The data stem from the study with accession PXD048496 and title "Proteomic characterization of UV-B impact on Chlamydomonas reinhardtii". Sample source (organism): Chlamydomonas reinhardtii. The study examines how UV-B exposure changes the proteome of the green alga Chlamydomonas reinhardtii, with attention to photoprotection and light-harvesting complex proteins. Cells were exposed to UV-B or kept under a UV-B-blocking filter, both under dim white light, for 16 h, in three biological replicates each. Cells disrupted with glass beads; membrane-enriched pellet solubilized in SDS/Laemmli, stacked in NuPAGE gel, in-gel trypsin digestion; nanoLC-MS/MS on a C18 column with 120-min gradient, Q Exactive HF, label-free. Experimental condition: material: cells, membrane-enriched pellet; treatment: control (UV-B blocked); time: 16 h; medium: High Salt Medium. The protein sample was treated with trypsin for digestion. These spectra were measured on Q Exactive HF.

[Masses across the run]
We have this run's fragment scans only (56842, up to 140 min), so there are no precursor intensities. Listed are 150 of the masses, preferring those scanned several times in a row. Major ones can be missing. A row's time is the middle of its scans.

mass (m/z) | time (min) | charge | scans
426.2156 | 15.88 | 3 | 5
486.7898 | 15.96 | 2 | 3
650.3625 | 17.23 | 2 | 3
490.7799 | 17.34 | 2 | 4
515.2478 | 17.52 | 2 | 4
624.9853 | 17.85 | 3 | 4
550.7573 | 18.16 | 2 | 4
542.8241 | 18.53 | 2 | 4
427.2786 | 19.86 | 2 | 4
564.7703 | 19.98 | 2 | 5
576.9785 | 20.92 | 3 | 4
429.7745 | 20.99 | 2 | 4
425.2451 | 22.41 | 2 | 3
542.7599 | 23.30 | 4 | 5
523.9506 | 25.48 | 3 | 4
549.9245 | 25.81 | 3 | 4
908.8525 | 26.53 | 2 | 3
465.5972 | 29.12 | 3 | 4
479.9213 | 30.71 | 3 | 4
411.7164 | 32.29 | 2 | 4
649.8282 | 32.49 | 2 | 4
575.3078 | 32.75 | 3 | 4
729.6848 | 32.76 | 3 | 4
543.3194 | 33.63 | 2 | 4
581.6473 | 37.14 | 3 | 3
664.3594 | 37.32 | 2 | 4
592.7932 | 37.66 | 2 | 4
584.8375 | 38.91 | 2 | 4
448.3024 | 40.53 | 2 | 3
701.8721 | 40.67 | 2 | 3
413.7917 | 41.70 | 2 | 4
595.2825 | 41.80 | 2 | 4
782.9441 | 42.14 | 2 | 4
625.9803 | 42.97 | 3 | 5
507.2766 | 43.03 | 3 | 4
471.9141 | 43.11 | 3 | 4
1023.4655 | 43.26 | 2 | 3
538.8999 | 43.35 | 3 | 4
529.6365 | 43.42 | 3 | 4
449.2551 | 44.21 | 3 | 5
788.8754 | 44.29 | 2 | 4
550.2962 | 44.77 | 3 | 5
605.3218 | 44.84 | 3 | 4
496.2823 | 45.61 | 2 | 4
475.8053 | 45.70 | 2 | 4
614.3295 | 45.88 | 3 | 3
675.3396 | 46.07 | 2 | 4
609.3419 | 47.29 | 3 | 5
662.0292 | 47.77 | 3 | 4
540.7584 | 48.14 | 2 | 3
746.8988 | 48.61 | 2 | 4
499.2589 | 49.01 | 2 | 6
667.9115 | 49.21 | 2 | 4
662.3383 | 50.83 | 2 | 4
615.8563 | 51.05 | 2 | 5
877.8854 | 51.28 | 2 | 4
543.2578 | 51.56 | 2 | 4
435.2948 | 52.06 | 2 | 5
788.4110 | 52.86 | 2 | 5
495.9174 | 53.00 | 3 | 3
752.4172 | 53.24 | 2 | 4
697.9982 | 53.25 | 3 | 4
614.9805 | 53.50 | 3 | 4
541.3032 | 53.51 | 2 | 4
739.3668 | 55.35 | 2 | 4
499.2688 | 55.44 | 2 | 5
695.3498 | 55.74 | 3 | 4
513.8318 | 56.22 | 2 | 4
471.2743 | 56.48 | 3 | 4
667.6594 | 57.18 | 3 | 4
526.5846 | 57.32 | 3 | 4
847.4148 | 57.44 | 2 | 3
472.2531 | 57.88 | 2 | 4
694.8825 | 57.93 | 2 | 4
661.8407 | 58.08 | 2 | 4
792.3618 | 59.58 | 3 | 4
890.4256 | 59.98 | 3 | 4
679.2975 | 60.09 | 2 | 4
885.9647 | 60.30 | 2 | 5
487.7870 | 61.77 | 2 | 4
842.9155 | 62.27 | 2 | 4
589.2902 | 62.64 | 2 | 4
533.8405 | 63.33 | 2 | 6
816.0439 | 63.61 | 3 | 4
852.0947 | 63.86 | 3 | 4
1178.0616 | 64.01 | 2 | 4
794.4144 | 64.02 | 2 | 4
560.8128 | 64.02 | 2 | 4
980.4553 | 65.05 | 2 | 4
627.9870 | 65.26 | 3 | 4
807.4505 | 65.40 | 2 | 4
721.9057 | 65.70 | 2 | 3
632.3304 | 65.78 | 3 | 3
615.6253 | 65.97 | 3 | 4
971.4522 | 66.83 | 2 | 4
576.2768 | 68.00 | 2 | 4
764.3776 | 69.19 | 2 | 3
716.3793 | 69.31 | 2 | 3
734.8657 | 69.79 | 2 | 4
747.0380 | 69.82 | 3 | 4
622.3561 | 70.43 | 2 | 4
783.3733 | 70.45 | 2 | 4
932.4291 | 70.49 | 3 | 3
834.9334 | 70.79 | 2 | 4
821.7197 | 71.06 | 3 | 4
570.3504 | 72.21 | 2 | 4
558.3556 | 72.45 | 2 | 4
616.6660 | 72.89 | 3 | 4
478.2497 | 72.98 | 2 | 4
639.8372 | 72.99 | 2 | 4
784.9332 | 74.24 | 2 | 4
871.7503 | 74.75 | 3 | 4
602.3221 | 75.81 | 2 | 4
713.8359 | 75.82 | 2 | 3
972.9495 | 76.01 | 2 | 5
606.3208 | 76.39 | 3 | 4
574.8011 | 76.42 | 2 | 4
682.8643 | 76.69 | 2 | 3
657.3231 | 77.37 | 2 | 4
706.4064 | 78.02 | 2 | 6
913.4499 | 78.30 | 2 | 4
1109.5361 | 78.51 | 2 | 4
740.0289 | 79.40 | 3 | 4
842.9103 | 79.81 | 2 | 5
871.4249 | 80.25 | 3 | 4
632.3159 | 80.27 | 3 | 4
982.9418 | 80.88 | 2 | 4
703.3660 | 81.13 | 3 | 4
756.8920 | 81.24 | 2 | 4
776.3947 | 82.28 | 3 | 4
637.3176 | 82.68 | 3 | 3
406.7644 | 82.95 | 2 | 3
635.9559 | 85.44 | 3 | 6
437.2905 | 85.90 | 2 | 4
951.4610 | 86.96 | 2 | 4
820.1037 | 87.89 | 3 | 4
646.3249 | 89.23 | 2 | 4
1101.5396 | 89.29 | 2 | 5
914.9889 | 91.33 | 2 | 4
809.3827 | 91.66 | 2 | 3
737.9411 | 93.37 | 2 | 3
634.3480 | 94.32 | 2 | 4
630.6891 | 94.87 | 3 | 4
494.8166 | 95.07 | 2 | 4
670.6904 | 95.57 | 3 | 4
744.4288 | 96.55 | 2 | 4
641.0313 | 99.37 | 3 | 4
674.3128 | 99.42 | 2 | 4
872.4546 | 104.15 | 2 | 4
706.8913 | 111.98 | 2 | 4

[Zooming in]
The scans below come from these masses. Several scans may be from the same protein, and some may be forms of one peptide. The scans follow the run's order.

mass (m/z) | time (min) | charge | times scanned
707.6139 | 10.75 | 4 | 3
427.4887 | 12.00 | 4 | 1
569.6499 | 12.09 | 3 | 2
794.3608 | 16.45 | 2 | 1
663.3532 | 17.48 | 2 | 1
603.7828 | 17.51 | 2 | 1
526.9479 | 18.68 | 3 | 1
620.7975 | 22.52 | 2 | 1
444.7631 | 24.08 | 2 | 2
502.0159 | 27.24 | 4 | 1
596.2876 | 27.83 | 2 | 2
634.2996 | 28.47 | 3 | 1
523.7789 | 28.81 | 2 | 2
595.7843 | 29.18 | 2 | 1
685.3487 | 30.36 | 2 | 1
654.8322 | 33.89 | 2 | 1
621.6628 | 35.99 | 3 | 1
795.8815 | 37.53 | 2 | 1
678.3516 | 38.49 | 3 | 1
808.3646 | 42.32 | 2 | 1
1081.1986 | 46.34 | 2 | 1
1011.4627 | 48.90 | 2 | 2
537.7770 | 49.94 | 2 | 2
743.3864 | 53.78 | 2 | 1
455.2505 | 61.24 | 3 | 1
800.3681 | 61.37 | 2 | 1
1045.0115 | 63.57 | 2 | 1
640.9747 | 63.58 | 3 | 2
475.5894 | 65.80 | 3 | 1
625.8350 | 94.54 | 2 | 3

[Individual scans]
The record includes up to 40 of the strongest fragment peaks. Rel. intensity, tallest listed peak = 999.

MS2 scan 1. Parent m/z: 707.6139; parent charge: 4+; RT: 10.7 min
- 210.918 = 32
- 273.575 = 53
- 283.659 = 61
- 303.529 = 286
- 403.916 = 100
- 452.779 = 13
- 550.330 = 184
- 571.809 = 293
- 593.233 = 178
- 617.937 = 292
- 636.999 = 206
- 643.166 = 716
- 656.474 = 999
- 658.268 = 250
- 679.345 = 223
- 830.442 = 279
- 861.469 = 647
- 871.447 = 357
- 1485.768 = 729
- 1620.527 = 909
Peptide matches: {"ARPVTQAHPPSSQQQQQQGGLQTAQR": 0.60}
Peak annotations: 830.442 y8 | 861.469 b8 | 571.809 b11 2+ | 679.345 b13 2+ | 1485.768 b14 | 871.447 b16 2+

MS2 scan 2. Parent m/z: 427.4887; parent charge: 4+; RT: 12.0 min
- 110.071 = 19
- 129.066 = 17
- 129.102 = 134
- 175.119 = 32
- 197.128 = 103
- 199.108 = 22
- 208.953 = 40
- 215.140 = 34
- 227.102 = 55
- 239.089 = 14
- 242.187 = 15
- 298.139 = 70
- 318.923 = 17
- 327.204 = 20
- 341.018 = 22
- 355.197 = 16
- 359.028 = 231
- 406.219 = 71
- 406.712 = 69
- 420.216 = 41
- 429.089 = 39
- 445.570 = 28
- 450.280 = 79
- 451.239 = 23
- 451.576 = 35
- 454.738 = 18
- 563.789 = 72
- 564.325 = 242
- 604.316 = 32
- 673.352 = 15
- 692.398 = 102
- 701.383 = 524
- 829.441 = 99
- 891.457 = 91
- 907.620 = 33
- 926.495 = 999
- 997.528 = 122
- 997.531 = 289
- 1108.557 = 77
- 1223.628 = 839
Peptide matches: {"EIIKPEAPQHNFKR": 0.99}
Peak annotations: 175.119 y1 | 450.280 y3 | 564.325 y4 | 701.383 y5 | 829.441 y6 | 926.495 y7 | 997.531 y8 | 563.789 y9 2+ | 1223.628 y10 | 406.712 y6-NH3 2+ | 1108.557 y9-H2O | 692.398 b6-H2O | 215.140 a2 | 199.108 PE-CO internal | 227.102 PE internal | 242.187 IK internal | 298.139 PEA internal | 355.197 KPE internal | 110.071 imm(H)

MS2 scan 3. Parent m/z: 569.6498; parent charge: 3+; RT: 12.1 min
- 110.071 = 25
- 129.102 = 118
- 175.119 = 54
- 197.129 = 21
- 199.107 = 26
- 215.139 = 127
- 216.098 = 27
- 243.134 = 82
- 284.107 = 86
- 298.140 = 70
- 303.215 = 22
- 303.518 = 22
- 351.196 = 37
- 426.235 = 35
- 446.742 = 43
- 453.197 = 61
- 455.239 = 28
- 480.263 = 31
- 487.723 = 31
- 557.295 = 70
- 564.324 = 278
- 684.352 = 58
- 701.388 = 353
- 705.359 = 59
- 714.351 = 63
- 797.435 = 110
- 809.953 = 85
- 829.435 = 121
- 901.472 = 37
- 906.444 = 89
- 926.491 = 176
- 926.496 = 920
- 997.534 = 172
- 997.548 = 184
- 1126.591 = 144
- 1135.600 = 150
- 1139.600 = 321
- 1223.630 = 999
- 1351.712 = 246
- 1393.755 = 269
Same neutral mass as scan 2, in a different charge state and at about the same time. Recurring here: scan 2's y1, y4, y5, y7, y8 and y10.
Peptide matches: {"EIIKPEAPQHNFKR": 0.99}
Peak annotations: 175.119 y1 | 303.215 y2 | 564.324 y4 | 701.388 y5 | 351.196 y5 2+ | 926.496 y7 | 997.534 y8 | 1223.630 y10 | 1351.712 y11 | 243.134 b2 | 684.352 y5-NH3 | 455.239 y7-NH3 2+ | 215.139 a2 | 298.140 PEA internal | 426.235 KPEA internal | 110.071 imm(H)

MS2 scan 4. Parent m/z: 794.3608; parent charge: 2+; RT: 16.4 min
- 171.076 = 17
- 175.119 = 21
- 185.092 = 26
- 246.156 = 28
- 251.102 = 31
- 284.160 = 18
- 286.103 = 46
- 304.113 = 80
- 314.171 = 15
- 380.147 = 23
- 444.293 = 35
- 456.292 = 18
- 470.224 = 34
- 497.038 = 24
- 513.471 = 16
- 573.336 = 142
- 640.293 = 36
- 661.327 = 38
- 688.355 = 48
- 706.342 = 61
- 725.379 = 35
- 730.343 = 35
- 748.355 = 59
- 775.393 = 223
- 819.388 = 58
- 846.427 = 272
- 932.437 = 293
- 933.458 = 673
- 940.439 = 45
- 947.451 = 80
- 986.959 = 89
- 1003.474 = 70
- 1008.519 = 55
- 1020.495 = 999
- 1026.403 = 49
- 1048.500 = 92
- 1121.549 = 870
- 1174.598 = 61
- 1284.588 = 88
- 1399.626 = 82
Peptide matches: {"STDYTSSASDEGVLR": 0.99}
Peak annotations: 175.119 y1 | 444.293 y4 | 573.336 y5 | 688.355 y6 | 775.393 y7 | 846.427 y8 | 933.458 y9 | 1020.495 y10 | 1121.549 y11 | 1284.588 y12 | 1399.626 y13 | 304.113 b3 | 1003.474 y10-NH3 | 171.076 b2-H2O | 286.103 b3-H2O | 380.147 TDY internal

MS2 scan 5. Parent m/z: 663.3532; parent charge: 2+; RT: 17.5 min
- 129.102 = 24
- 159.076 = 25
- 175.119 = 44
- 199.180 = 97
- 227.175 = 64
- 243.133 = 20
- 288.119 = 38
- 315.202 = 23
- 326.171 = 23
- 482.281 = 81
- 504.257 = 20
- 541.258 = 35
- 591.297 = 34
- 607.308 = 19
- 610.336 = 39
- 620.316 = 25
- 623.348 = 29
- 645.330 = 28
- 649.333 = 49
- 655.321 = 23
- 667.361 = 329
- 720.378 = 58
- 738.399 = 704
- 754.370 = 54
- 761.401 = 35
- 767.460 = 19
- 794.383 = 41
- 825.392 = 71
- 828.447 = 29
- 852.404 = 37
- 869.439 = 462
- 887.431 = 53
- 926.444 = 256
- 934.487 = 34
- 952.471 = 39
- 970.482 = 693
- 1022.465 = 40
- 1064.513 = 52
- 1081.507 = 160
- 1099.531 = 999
Peptide matches: {"LLETMAGQGLHR": 0.99}
Peak annotations: 175.119 y1 | 482.281 y4 | 610.336 y5 | 667.361 y6 | 738.399 y7 | 869.439 y8 | 970.482 y9 | 1099.531 y10 | 227.175 b2 | 852.404 y8-NH3 | 952.471 y9-H2O | 1081.507 y10-H2O | 541.258 y10-H2O 2+ | 199.180 a2 | 243.133 LE internal

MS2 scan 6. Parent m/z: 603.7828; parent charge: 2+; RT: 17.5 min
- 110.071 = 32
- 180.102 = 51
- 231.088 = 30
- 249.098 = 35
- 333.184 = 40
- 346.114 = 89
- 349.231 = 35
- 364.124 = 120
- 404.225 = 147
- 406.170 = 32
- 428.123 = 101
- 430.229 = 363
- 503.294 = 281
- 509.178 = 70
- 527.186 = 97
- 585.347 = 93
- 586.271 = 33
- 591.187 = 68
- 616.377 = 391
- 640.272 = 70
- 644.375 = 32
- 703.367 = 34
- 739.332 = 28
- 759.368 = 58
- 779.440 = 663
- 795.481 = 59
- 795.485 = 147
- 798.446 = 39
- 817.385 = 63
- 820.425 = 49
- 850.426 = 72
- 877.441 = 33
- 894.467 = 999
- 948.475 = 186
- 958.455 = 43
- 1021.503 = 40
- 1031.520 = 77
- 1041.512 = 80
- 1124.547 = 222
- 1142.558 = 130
Peptide matches: {"(fo)-M(ox)HDYLVATGR": 0.90}
Peak annotations: 333.184 y3 | 404.225 y4 | 503.294 y5 | 616.377 y6 | 779.440 y7 | 894.467 y8 | 1031.520 y9 | 428.123 b3 | 591.187 b4 | 877.441 y8-NH3 | 249.098 b2-CH4SO | 364.124 b3-CH4SO | 527.186 b4-CH4SO | 640.272 b5-CH4SO | 110.071 imm(H)

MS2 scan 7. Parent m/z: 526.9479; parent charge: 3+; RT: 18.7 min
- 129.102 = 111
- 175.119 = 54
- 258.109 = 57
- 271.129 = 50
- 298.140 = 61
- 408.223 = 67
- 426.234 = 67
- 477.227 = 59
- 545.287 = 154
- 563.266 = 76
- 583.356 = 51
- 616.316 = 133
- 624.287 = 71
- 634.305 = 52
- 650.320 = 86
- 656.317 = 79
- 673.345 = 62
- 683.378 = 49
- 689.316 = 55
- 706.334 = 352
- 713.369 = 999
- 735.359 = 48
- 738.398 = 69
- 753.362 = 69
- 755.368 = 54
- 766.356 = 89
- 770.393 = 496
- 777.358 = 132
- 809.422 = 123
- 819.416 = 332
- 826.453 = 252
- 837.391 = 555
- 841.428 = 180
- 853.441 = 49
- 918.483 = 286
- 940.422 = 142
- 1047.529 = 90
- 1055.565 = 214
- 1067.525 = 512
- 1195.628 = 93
Peptide matches: {"(fo)-EIIKPEAPQHNFK": 0.80}
Peak annotations: 408.223 y3 | 545.287 y4 | 673.345 y5 | 770.393 y6 | 841.428 y7 | 1067.525 y9 | 1195.628 y10 | 271.129 b2 | 738.398 b6 | 129.102 y1-H2O | 656.317 y5-NH3 | 753.362 y6-NH3 | 477.227 y8-NH3 2+ | 298.140 PEA internal | 426.234 KPEA internal | 624.287 PQHNF internal

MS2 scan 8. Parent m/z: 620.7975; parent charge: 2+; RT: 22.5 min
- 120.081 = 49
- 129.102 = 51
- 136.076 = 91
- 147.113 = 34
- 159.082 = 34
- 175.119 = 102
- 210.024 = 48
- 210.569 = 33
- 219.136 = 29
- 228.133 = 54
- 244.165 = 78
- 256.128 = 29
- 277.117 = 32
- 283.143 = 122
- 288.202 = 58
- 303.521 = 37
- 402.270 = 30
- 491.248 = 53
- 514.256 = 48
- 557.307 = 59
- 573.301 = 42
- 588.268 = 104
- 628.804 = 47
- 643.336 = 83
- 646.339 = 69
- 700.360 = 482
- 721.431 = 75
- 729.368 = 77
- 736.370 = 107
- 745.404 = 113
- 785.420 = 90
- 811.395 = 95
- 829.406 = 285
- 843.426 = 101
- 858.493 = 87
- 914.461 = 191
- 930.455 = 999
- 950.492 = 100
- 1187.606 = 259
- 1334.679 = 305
Peptide matches: {"FYTEGPEELR": 0.99}
Peak annotations: 175.119 y1 | 288.202 y2 | 643.336 y5 | 700.360 y6 | 829.406 y7 | 930.455 y8 | 811.395 y7-H2O | 283.143 a2 | 120.081 imm(F) | 136.076 imm(Y)

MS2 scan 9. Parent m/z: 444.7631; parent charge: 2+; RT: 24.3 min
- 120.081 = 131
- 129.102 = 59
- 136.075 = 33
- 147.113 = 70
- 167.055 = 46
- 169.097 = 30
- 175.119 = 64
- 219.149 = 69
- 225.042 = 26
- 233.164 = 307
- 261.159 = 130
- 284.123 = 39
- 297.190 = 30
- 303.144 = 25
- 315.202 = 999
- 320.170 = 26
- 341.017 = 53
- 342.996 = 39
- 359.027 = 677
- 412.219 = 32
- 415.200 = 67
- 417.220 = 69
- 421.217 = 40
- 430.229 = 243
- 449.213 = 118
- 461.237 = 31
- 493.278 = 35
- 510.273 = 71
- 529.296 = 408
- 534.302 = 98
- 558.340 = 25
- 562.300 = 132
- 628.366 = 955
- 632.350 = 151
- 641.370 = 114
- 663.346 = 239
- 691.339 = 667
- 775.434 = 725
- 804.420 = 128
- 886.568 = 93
Peptide matches: {"IFVVDPAK": 0.99}
Peak annotations: 147.113 y1 | 315.202 y3 | 430.229 y4 | 529.296 y5 | 628.366 y6 | 775.434 y7 | 261.159 b2 | 129.102 y1-H2O | 297.190 y3-H2O | 412.219 y4-H2O | 233.164 a2 | 169.097 PA internal | 284.123 DPA internal | 461.237 FVVD internal | 120.081 imm(F)

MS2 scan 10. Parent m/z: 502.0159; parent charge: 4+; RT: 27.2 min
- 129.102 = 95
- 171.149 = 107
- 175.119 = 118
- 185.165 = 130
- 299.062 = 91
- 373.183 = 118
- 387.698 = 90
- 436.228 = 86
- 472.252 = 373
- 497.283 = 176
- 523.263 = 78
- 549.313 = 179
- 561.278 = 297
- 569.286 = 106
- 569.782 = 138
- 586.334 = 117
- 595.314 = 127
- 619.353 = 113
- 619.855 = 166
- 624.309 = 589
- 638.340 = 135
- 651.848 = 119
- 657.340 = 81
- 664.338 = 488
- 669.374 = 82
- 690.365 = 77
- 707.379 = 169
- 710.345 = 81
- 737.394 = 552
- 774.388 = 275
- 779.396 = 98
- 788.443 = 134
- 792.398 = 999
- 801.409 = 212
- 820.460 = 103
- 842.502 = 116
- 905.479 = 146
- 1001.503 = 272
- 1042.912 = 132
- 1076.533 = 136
Peptide matches: {"RTDVPKGEANSIITSFNR": 0.90}
Peak annotations: 175.119 y1 | 436.228 y3 | 523.263 y4 | 624.309 y5 | 737.394 y6 | 373.183 b3 | 472.252 b4 | 569.286 b11-H2O 2+ | 569.782 b11-NH3 2+
Likely co-fragmented peptide: VLQDINFR [z=2] - 549.313 y4 | 664.338 y5 | 792.398 y6 | 905.479 y7

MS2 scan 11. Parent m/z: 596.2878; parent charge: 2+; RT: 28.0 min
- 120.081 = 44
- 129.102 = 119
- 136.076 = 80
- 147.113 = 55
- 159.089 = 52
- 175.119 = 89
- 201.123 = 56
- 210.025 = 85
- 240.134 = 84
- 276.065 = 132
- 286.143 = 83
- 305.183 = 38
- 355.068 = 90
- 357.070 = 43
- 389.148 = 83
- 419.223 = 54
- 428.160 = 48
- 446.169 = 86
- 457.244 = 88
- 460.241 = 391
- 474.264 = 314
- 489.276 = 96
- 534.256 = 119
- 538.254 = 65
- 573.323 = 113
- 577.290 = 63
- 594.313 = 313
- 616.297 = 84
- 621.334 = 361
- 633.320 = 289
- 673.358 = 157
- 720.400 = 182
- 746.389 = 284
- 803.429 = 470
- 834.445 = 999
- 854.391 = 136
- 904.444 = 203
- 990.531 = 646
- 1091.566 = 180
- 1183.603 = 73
Peptide matches: {"(fo)-SC(cam)LGIVDNTGK": 0.85}
Peak annotations: 147.113 y1 | 305.183 y3 | 419.223 y4 | 534.256 y5 | 633.320 y6 | 803.429 y8 | 276.065 b2 | 389.148 b3 | 446.169 b4 | 129.102 y1-H2O | 616.297 y6-NH3 | 428.160 b4-H2O

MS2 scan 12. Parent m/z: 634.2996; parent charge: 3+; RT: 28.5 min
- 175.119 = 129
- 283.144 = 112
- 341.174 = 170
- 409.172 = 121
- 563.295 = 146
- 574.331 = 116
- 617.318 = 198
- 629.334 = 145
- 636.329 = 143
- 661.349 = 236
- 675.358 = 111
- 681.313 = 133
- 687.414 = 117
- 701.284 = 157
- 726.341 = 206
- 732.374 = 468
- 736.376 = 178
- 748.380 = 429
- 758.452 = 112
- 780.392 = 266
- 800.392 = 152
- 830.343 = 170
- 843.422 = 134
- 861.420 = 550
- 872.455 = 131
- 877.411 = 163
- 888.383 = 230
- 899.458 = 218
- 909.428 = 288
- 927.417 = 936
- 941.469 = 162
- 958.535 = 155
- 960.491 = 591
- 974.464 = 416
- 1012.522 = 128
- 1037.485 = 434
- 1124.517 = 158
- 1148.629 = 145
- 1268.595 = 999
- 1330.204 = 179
Peptide matches: {"(fo)-VVYGHLDDPENAEMKR": 0.35}
Peak annotations: 175.119 y1 | 563.295 y4 | 748.380 y6 | 877.411 y7 | 974.464 y8 | 927.417 b8 | 617.318 y5-NH3

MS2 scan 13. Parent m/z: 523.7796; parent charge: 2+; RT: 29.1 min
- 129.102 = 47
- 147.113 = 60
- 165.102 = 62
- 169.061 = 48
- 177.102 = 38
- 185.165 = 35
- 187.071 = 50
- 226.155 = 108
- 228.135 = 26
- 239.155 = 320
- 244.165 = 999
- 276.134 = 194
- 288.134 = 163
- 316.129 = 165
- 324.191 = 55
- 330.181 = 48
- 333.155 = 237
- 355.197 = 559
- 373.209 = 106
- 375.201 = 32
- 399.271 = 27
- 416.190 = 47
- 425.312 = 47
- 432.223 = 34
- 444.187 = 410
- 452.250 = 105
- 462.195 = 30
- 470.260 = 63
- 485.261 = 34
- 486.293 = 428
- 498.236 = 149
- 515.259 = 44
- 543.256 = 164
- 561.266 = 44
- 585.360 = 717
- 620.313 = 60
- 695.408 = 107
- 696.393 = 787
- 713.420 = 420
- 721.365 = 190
Peptide matches: {"EGFQVLEPK": 0.99}
Peak annotations: 147.113 y1 | 244.165 y2 | 373.209 y3 | 486.293 y4 | 585.360 y5 | 713.420 y6 | 187.071 b2 | 462.195 b4 | 561.266 b5 | 129.102 y1-H2O | 226.155 y2-H2O | 355.197 y3-H2O | 695.408 y6-H2O | 696.393 y6-NH3 | 169.061 b2-H2O | 316.129 b3-H2O | 444.187 b4-H2O | 543.256 b5-H2O | 228.135 QV internal | 276.134 FQ internal | 333.155 GFQ internal | 375.201 FQV internal | 432.223 GFQV internal | 470.260 QVLE internal

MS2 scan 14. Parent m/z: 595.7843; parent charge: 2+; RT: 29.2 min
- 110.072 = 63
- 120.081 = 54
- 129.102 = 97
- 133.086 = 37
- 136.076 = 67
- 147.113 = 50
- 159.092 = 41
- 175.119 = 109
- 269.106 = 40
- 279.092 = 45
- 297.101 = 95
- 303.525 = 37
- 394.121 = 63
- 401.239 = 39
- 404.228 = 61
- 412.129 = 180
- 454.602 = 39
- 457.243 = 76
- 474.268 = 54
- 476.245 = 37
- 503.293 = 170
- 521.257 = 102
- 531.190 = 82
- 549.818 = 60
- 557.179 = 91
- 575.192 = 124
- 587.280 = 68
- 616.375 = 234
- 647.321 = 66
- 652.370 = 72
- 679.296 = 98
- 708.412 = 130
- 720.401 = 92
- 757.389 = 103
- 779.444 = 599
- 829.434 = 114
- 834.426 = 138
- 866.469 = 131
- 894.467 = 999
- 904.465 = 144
Relative to scan 6, this peptide measures about 16.00 Da lighter. Recurring here: scan 6's y4, y5, y6, y7 and y8. Shifted by that mass: scan 6's b3 to 412.129, b4 to 575.192.
Peptide matches: {"(fo)-MHDYLVATGR": 0.85}
Peak annotations: 175.119 y1 | 404.228 y4 | 503.293 y5 | 616.375 y6 | 779.444 y7 | 894.467 y8 | 297.101 b2 | 412.129 b3 | 575.192 b4 | 279.092 b2-H2O | 394.121 b3-H2O | 557.179 b4-H2O | 269.106 a2 | 110.072 imm(H) | 136.076 imm(Y)

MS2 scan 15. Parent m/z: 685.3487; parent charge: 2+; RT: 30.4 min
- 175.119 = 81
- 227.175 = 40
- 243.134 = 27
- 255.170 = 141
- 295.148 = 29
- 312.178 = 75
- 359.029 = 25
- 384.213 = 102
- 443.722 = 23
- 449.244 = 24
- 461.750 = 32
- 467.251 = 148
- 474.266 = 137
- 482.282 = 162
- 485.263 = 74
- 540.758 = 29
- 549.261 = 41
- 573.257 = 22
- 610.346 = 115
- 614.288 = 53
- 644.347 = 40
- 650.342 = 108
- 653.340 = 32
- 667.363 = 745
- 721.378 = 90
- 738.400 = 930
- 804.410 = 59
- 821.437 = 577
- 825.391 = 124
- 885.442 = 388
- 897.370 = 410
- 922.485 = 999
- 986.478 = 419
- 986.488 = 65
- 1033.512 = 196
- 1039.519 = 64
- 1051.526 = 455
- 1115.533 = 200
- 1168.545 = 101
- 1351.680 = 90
Compared with scan 5, this peptide measures about 43.99 Da heavier. Recurring here: that scan's y1, y4, y5, y6 and y7.
Peptide matches: {"(fo)-LLETM(ox)AGQGLHR": 0.90}
Peak annotations: 175.119 y1 | 312.178 y2 | 482.282 y4 | 610.346 y5 | 667.363 y6 | 738.400 y7 | 885.442 y8 | 986.488 y9 | 1115.533 y10 | 255.170 b2 | 384.213 b3 | 485.263 b4 | 295.148 y2-NH3 | 650.342 y6-NH3 | 721.378 y7-NH3 | 821.437 y8-CH4SO | 922.485 y9-CH4SO | 1051.526 y10-CH4SO | 549.261 y10-H2O 2+ | 467.251 b4-H2O | 614.288 b5-H2O | 227.175 a2 | 243.134 LE internal

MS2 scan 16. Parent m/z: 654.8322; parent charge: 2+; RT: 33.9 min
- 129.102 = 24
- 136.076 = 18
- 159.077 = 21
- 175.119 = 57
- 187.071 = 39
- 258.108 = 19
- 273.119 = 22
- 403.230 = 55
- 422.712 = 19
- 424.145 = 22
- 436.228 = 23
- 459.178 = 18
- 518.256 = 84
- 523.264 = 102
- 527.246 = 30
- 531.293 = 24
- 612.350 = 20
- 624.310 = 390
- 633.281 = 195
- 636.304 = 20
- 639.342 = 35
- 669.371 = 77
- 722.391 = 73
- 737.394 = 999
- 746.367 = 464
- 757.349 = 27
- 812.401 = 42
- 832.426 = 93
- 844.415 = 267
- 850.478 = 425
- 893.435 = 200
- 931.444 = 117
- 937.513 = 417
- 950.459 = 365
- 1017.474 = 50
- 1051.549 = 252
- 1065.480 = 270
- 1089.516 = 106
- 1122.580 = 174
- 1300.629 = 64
Relative to scan 10, the neutral mass is about 696.38 Da lighter. The peaks in common include that scan's y1, y3, y4, y5 and y6.
Peptide matches: {"GEANSIITSFNR": 0.99}
Peak annotations: 175.119 y1 | 436.228 y3 | 523.264 y4 | 624.310 y5 | 737.394 y6 | 850.478 y7 | 937.513 y8 | 1051.549 y9 | 1122.580 y10 | 187.071 b2 | 258.108 b3 | 459.178 b5 | 159.077 a2 | 273.119 ANS internal
Likely co-fragmented peptide: GSTDGFLDDVER [z=2] - 403.230 y3 | 518.256 y4 | 633.281 y5 | 746.367 y6 | 893.435 y7 | 950.459 y8 | 1065.480 y9

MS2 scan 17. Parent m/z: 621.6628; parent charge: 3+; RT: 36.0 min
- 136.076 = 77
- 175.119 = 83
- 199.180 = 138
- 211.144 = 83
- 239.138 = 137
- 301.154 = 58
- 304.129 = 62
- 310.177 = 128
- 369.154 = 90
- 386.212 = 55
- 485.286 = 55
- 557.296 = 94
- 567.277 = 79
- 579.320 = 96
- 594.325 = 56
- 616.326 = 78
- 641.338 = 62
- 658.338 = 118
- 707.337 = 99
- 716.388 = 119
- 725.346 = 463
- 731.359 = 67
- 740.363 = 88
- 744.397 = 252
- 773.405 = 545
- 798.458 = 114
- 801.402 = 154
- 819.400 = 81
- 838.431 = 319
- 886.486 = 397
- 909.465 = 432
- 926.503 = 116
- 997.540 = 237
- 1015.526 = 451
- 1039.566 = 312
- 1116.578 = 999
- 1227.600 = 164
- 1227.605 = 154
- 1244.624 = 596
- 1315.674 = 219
Peptide matches: {"IIGTYAQTELGHGTFVR": 0.99}
Peak annotations: 175.119 y1 | 579.320 y5 | 716.388 y6 | 773.405 y7 | 886.486 y8 | 1015.526 y9 | 1116.578 y10 | 1244.624 y11 | 1315.674 y12 | 658.338 y12 2+ | 1227.605 y11-NH3 | 731.359 y13-NH3 2+ | 199.180 a2 | 136.076 imm(Y)

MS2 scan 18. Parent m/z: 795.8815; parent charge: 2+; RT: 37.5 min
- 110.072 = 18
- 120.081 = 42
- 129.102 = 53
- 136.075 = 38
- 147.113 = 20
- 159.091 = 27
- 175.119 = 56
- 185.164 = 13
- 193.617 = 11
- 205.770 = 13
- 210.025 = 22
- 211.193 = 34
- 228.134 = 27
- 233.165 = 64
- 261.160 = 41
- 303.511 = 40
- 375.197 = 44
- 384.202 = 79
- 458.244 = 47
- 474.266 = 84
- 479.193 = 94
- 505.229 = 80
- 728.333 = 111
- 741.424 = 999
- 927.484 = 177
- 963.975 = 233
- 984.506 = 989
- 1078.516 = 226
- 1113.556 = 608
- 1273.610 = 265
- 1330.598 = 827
Peptide matches: {"LFGC(cam)EGGEPGLVAER": 0.99}
Peak annotations: 175.119 y1 | 375.197 y3 | 474.266 y4 | 741.424 y7 | 927.484 y9 | 984.506 y10 | 1113.556 y11 | 1330.598 y13 | 261.160 b2 | 233.165 a2 | 120.081 imm(F)

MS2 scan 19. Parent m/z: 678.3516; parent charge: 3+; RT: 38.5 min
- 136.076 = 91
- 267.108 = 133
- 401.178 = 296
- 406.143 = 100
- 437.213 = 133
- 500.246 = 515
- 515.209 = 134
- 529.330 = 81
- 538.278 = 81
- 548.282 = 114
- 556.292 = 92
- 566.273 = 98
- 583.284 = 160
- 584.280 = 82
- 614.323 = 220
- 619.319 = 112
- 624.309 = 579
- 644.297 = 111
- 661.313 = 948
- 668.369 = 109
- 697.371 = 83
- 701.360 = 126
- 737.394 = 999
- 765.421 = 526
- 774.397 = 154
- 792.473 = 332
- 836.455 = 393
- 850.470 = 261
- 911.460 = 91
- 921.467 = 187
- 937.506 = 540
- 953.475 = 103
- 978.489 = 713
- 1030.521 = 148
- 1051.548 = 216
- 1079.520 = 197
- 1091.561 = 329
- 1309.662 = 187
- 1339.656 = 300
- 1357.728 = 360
Peptide matches: {"(fo)-RTDVPKGEANSIITSFNR": 0.30}
Peak annotations: 624.309 y5 | 737.394 y6 | 850.470 y7 | 937.506 y8 | 1051.548 y9 | 401.178 b3 | 500.246 b4 | 911.460 b8 | 1079.520 b10-NH3 | 583.284 b11-H2O 2+ | 921.467 b17-NH3 2+

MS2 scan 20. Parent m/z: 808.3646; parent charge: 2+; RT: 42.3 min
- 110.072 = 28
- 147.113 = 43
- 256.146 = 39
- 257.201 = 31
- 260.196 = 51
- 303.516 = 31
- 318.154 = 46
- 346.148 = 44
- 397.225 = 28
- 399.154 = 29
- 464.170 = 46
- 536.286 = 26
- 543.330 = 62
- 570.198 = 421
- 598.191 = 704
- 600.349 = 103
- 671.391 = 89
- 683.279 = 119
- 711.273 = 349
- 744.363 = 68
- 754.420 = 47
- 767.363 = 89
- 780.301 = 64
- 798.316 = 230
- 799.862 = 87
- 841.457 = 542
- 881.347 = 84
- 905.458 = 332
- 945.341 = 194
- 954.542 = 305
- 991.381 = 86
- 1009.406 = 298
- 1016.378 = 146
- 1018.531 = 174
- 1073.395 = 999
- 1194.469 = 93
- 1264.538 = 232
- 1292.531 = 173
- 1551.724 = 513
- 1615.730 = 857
Peptide matches: {"C(pyrocam)TTDHISM(ox)AGPWLK": 0.70}
Peak annotations: 147.113 y1 | 260.196 y2 | 543.330 y4 | 600.349 y5 | 671.391 y6 | 905.458 y8 | 1018.531 y9 | 598.191 b5 | 711.273 b6 | 798.316 b7 | 945.341 b8 | 1016.378 b9 | 1073.395 b10 | 754.420 y7-CH4SO | 841.457 y8-CH4SO | 954.542 y9-CH4SO | 780.301 b7-H2O | 881.347 b8-CH4SO | 464.170 b8-H2O 2+ | 1009.406 b10-CH4SO | 1292.531 b12-CH4SO | 570.198 a5 | 683.279 a6 | 799.862 parent-NH3 2+ | 1615.730 parent | 397.225 PWL internal | 110.072 imm(H)

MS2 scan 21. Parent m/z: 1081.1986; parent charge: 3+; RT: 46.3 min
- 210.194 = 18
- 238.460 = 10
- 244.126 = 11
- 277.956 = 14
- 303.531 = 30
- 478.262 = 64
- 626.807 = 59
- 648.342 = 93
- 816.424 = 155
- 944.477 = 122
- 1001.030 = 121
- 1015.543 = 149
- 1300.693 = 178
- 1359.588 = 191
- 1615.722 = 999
Peptide matches: {"LEAGAGAININTSTAAAVPSDDADAGAAGAGAGGSLR with an M+1 precursor": 0.60}
Peak annotations: 816.424 y10 | 944.477 y12 | 1015.543 y13 | 1615.722 y19

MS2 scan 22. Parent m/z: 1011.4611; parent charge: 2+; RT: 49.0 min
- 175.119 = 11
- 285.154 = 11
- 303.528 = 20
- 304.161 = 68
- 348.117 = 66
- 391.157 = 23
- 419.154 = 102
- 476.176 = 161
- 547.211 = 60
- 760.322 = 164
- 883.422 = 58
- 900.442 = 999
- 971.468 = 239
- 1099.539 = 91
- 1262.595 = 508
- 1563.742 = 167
Peptide matches: {"(fo)-GFDAGANVYQAPPSSLDER": 0.90}
Peak annotations: 175.119 y1 | 304.161 y2 | 900.442 y8 | 971.468 y9 | 1099.539 y10 | 1262.595 y11 | 348.117 b3 | 419.154 b4 | 476.176 b5 | 547.211 b6 | 760.322 b8 | 391.157 a4 | 285.154 ANV internal

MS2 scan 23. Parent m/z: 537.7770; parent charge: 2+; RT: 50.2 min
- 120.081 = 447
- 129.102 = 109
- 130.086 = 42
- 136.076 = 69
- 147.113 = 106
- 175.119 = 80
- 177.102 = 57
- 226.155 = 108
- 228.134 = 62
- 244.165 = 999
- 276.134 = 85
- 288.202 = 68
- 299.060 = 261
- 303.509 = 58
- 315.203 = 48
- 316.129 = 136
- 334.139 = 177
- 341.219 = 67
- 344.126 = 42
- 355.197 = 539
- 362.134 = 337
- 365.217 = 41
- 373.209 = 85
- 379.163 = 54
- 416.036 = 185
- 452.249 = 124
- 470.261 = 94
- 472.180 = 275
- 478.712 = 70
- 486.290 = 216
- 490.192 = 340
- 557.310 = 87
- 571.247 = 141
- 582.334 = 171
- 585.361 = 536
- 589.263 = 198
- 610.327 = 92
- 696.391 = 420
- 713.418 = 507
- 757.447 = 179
Compared with scan 13, the neutral mass is about 27.99 Da heavier. The peaks in common include that scan's y1, y2, y3, y4, y5 and y6. Shifted by that mass: that scan's b4 to 490.192, b5 to 589.263.
Peptide matches: {"(fo)-EGFQVLEPK": 0.85}
Peak annotations: 147.113 y1 | 244.165 y2 | 373.209 y3 | 486.290 y4 | 585.361 y5 | 713.418 y6 | 362.134 b3 | 490.192 b4 | 589.263 b5 | 129.102 y1-H2O | 130.086 y1-NH3 | 226.155 y2-H2O | 355.197 y3-H2O | 696.391 y6-NH3 | 344.126 b3-H2O | 472.180 b4-H2O | 571.247 b5-H2O | 334.139 a3 | 228.134 QV internal | 276.134 FQ internal | 341.219 QVL internal | 470.261 QVLE internal | 120.081 imm(F)

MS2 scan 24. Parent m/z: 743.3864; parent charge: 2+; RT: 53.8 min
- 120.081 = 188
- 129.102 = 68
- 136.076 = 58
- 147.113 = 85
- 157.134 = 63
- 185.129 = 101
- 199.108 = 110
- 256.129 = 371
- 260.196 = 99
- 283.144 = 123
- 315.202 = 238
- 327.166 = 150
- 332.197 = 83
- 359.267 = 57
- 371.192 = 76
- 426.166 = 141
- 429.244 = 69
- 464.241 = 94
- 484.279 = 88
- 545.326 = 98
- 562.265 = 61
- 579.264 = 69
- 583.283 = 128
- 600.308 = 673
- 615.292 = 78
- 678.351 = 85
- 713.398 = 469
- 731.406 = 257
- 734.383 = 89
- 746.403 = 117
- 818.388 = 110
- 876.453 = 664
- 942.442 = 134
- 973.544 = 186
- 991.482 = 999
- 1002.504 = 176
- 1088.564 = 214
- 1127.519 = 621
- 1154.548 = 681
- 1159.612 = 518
Peptide matches: {"(fo)-VAGAADNKWADVLK": 0.90}
Peak annotations: 147.113 y1 | 260.196 y2 | 359.267 y3 | 545.326 y5 | 731.406 y6 | 973.544 y8 | 1088.564 y9 | 1159.612 y10 | 199.108 b2 | 256.129 b3 | 327.166 b4 | 1127.519 b11 | 129.102 y1-H2O | 713.398 y6-H2O | 734.383 parent-H2O 2+

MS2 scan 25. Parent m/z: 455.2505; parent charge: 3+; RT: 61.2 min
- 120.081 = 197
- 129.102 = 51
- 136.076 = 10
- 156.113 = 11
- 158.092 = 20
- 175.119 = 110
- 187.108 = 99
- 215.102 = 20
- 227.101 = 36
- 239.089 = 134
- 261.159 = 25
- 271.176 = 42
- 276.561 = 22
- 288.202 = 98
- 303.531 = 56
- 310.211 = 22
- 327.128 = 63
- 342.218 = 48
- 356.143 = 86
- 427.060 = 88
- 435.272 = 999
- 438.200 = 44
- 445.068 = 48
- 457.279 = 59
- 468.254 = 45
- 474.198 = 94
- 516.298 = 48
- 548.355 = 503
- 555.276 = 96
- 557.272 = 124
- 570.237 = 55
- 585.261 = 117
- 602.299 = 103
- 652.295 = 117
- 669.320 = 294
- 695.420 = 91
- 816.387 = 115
Peptide matches: {"DVKPDNFLFLR": 0.99}
Peak annotations: 175.119 y1 | 288.202 y2 | 435.272 y3 | 548.355 y4 | 695.420 y5 | 215.102 b2 | 555.276 b5 | 669.320 b6 | 816.387 b7 | 158.092 y1-NH3 | 271.176 y2-NH3 | 652.295 b6-NH3 | 187.108 a2 | 261.159 FL internal | 327.128 PDN internal | 474.198 PDNF internal | 120.081 imm(F)

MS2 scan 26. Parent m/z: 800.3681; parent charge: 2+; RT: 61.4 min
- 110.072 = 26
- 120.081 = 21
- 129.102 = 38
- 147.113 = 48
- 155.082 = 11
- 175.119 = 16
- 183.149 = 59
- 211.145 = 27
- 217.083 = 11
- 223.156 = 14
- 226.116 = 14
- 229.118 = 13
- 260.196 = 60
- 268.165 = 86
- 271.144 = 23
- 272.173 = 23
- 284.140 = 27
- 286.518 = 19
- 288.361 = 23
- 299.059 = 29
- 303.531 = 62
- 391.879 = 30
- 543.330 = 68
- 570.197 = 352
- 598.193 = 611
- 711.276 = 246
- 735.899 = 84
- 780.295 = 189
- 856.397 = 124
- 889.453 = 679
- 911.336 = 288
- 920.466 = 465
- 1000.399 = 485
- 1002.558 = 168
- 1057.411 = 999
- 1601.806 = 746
Peptide matches: {"C(pyrocam)TTDHISMAGPWLK": 0.35}
Peak annotations: 147.113 y1 | 260.196 y2 | 543.330 y4 | 889.453 y8 | 1002.558 y9 | 598.193 b5 | 711.276 b6 | 1000.399 b9 | 1057.411 b10 | 129.102 y1-H2O | 780.295 b7-H2O | 911.336 b8-H2O | 570.197 a5 | 155.082 GP internal | 217.083 TD internal | 284.140 PW internal | 110.072 imm(H)

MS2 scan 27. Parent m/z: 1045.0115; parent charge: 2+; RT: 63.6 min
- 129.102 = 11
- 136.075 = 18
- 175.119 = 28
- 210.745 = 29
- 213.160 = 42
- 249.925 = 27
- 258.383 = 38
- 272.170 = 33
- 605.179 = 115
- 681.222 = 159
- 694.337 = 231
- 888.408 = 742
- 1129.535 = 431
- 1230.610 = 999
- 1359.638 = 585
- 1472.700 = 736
Peptide matches: {"VLM(ox)QELETQLGHGWFER": 0.99}
Peak annotations: 175.119 y1 | 694.337 y5 | 888.408 y7 | 1129.535 y9 | 1230.610 y10 | 1359.638 y11 | 1472.700 y12 | 213.160 b2

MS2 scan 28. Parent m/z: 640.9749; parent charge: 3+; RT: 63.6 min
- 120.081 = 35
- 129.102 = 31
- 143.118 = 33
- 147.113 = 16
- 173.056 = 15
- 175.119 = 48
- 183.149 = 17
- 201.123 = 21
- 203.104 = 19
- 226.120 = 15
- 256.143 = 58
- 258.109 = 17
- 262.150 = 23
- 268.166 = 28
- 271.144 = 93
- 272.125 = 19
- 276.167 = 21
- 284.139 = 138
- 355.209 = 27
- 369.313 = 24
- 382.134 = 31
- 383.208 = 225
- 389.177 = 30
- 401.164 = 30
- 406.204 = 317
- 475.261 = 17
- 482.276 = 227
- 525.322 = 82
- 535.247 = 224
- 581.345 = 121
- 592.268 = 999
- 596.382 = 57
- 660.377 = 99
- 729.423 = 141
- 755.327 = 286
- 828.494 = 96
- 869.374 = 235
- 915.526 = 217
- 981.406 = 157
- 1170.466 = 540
Peptide matches: {"GLPWVVVGDENYGEGSSR": 0.99}
Peak annotations: 175.119 y1 | 262.150 y2 | 406.204 y4 | 535.247 y5 | 592.268 y6 | 755.327 y7 | 869.374 y8 | 1170.466 y11 | 268.166 b3 | 389.177 y4-NH3 | 143.118 a2 | 173.056 GD internal | 256.143 PW-CO internal | 272.125 VGD internal | 284.139 PW internal | 383.208 PWV internal | 401.164 VGDE internal | 482.276 PWVV internal | 581.345 PWVVV internal

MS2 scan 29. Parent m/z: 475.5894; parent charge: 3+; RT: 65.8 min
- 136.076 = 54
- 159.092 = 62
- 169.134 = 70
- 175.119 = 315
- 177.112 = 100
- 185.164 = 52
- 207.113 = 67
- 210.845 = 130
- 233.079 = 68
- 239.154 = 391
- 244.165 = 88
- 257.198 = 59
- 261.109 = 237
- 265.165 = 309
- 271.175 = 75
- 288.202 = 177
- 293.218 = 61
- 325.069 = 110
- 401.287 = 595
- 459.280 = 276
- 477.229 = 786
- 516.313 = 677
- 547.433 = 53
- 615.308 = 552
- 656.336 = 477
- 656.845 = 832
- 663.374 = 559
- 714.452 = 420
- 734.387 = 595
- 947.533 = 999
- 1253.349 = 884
Peptide matches: {"ISREEFFDLLR": 0.99}
Peak annotations: 175.119 y1 | 288.202 y2 | 401.287 y3 | 516.313 y4 | 656.336 y10 2+ | 615.308 b5 | 271.175 y2-NH3

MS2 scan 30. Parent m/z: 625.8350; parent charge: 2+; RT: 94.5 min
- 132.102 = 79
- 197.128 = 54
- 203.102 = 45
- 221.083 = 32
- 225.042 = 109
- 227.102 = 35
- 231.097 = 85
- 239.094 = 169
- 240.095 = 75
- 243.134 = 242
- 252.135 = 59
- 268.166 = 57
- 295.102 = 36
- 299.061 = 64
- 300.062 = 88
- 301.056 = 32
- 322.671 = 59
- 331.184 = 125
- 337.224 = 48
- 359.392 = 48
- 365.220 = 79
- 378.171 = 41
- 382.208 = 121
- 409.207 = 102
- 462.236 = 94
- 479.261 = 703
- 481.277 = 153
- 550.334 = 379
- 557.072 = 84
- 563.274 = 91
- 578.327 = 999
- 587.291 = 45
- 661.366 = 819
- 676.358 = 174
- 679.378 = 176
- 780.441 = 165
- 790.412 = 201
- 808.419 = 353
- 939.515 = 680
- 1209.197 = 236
Peptide matches: {"(pyro)-QSLPPGLNVTEL": 0.99}
Peak annotations: 132.102 y1 | 939.515 y9 | 409.207 b4 | 563.274 b6 | 676.358 b7 | 790.412 b8 | 243.134 y2-H2O | 252.135 PPG internal | 268.166 PGL internal | 365.220 LPPG internal | 382.208 PGLN internal | 479.261 PPGLN internal | 481.277 PGLNV internal | 578.327 PPGLNV internal

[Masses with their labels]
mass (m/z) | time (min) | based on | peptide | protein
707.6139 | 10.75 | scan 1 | ARPVTQAHPPSSQQQQQQGGLQTAQR (uncertain) | Uncharacterized protein (A0A2K3DI58), if the peptide is right
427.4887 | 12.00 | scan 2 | EIIKPEAPQHNFKR | CBS domain-containing protein (A8J5B8)
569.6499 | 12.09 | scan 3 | EIIKPEAPQHNFKR | CBS domain-containing protein (A8J5B8)
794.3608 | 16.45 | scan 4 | STDYTSSASDEGVLR | Uncharacterized protein (A0A2K3DI58)
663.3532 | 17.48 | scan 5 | LLETMAGQGLHR | CBS domain-containing protein (A8J5B8)
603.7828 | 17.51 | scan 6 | (fo)-M(ox)HDYLVATGR | Aconitate hydratase, mitochondrial (A0A2K3E7I5)
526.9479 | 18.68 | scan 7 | (fo)-EIIKPEAPQHNFK (uncertain) | CBS domain-containing protein (A8J5B8), if the peptide is right
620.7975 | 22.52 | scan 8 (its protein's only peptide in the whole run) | FYTEGPEELR | Uncharacterized protein (A0A2K3CTM4) (rests on one peptide)
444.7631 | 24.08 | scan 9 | IFVVDPAK | CBS domain-containing protein (A8J5B8)
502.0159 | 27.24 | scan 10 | RTDVPKGEANSIITSFNR | Aconitate hydratase, mitochondrial (A0A2K3E7I5)
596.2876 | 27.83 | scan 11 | (fo)-SC(cam)LGIVDNTGK | CBS domain-containing protein (A8J5B8)
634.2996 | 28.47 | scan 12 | (fo)-VVYGHLDDPENAEMKR (only a guess) | Aconitate hydratase, mitochondrial (A0A2K3E7I5), if the peptide is right
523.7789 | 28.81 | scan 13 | EGFQVLEPK | CBS domain-containing protein (A8J5B8)
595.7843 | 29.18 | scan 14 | (fo)-MHDYLVATGR | Aconitate hydratase, mitochondrial (A0A2K3E7I5)
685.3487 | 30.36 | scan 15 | (fo)-LLETM(ox)AGQGLHR | CBS domain-containing protein (A8J5B8)
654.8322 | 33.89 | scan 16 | GEANSIITSFNR | Aconitate hydratase, mitochondrial (A0A2K3E7I5)
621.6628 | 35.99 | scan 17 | IIGTYAQTELGHGTFVR | Acyl-coenzyme A oxidase (A0A2K3CU56)
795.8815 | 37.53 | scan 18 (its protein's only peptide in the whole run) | LFGC(cam)EGGEPGLVAER | Uncharacterized protein (A0A2K3D1J1) (rests on one peptide)
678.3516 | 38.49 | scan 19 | (fo)-RTDVPKGEANSIITSFNR (only a guess) | Aconitate hydratase, mitochondrial (A0A2K3E7I5), if the peptide is right
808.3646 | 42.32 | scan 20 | C(pyrocam)TTDHISM(ox)AGPWLK (uncertain) | Aconitate hydratase, mitochondrial (A0A2K3E7I5), if the peptide is right
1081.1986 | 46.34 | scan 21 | LEAGAGAININTSTAAAVPSDDADAGAAGAGAGGSLR with an M+1 precursor (uncertain) | Acyl-coenzyme A oxidase (A0A2K3CU56), if the peptide is right
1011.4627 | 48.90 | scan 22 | (fo)-GFDAGANVYQAPPSSLDER | Aconitate hydratase, mitochondrial (A0A2K3E7I5)
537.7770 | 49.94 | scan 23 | (fo)-EGFQVLEPK | CBS domain-containing protein (A8J5B8)
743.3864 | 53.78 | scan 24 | (fo)-VAGAADNKWADVLK | CBS domain-containing protein (A8J5B8)
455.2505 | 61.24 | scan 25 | DVKPDNFLFLR | Uncharacterized protein (A0A2K3DI58)
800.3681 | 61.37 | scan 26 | C(pyrocam)TTDHISMAGPWLK (only a guess) | Aconitate hydratase, mitochondrial (A0A2K3E7I5), if the peptide is right
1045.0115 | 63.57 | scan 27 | VLM(ox)QELETQLGHGWFER | CBS domain-containing protein (A8J5B8)
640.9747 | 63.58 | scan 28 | GLPWVVVGDENYGEGSSR | Aconitate hydratase, mitochondrial (A0A2K3E7I5)
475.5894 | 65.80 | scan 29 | ISREEFFDLLR | Uncharacterized protein (A0A2K3DI58)
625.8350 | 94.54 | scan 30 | (pyro)-QSLPPGLNVTEL | 60S ribosomal protein L38 (Q8GUQ9)

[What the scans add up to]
- Scans 2, 3, 5, 9, 11, 13, 15, 23, 24 and 27: 7 peptides of CBS domain-containing protein (CHLRE_12g528000v5, A8J5B8). These scans cover residues 76-92, 138-146, 151-158, 247-257, 305-318, 334-345 and 367-380 of its 409 residues. Scan 7 may belong here too.
- Scans 4, 25 and 29: 3 peptides of Uncharacterized protein (CHLRE_08g382800v5, A0A2K3DI58). These scans cover residues 92-106, 258-268 and 628-638 of its 686 residues. Scan 1 may belong here too.
- Scans 6, 10, 14, 16, 22 and 28: 5 peptides of Aconitate hydratase, mitochondrial (CHLRE_01g042750v5, A0A2K3E7I5). These scans cover residues 344-353, 498-515, 577-595 and 698-715 of its 828 residues. Scans 12, 19, 20 and 26 may belong here too.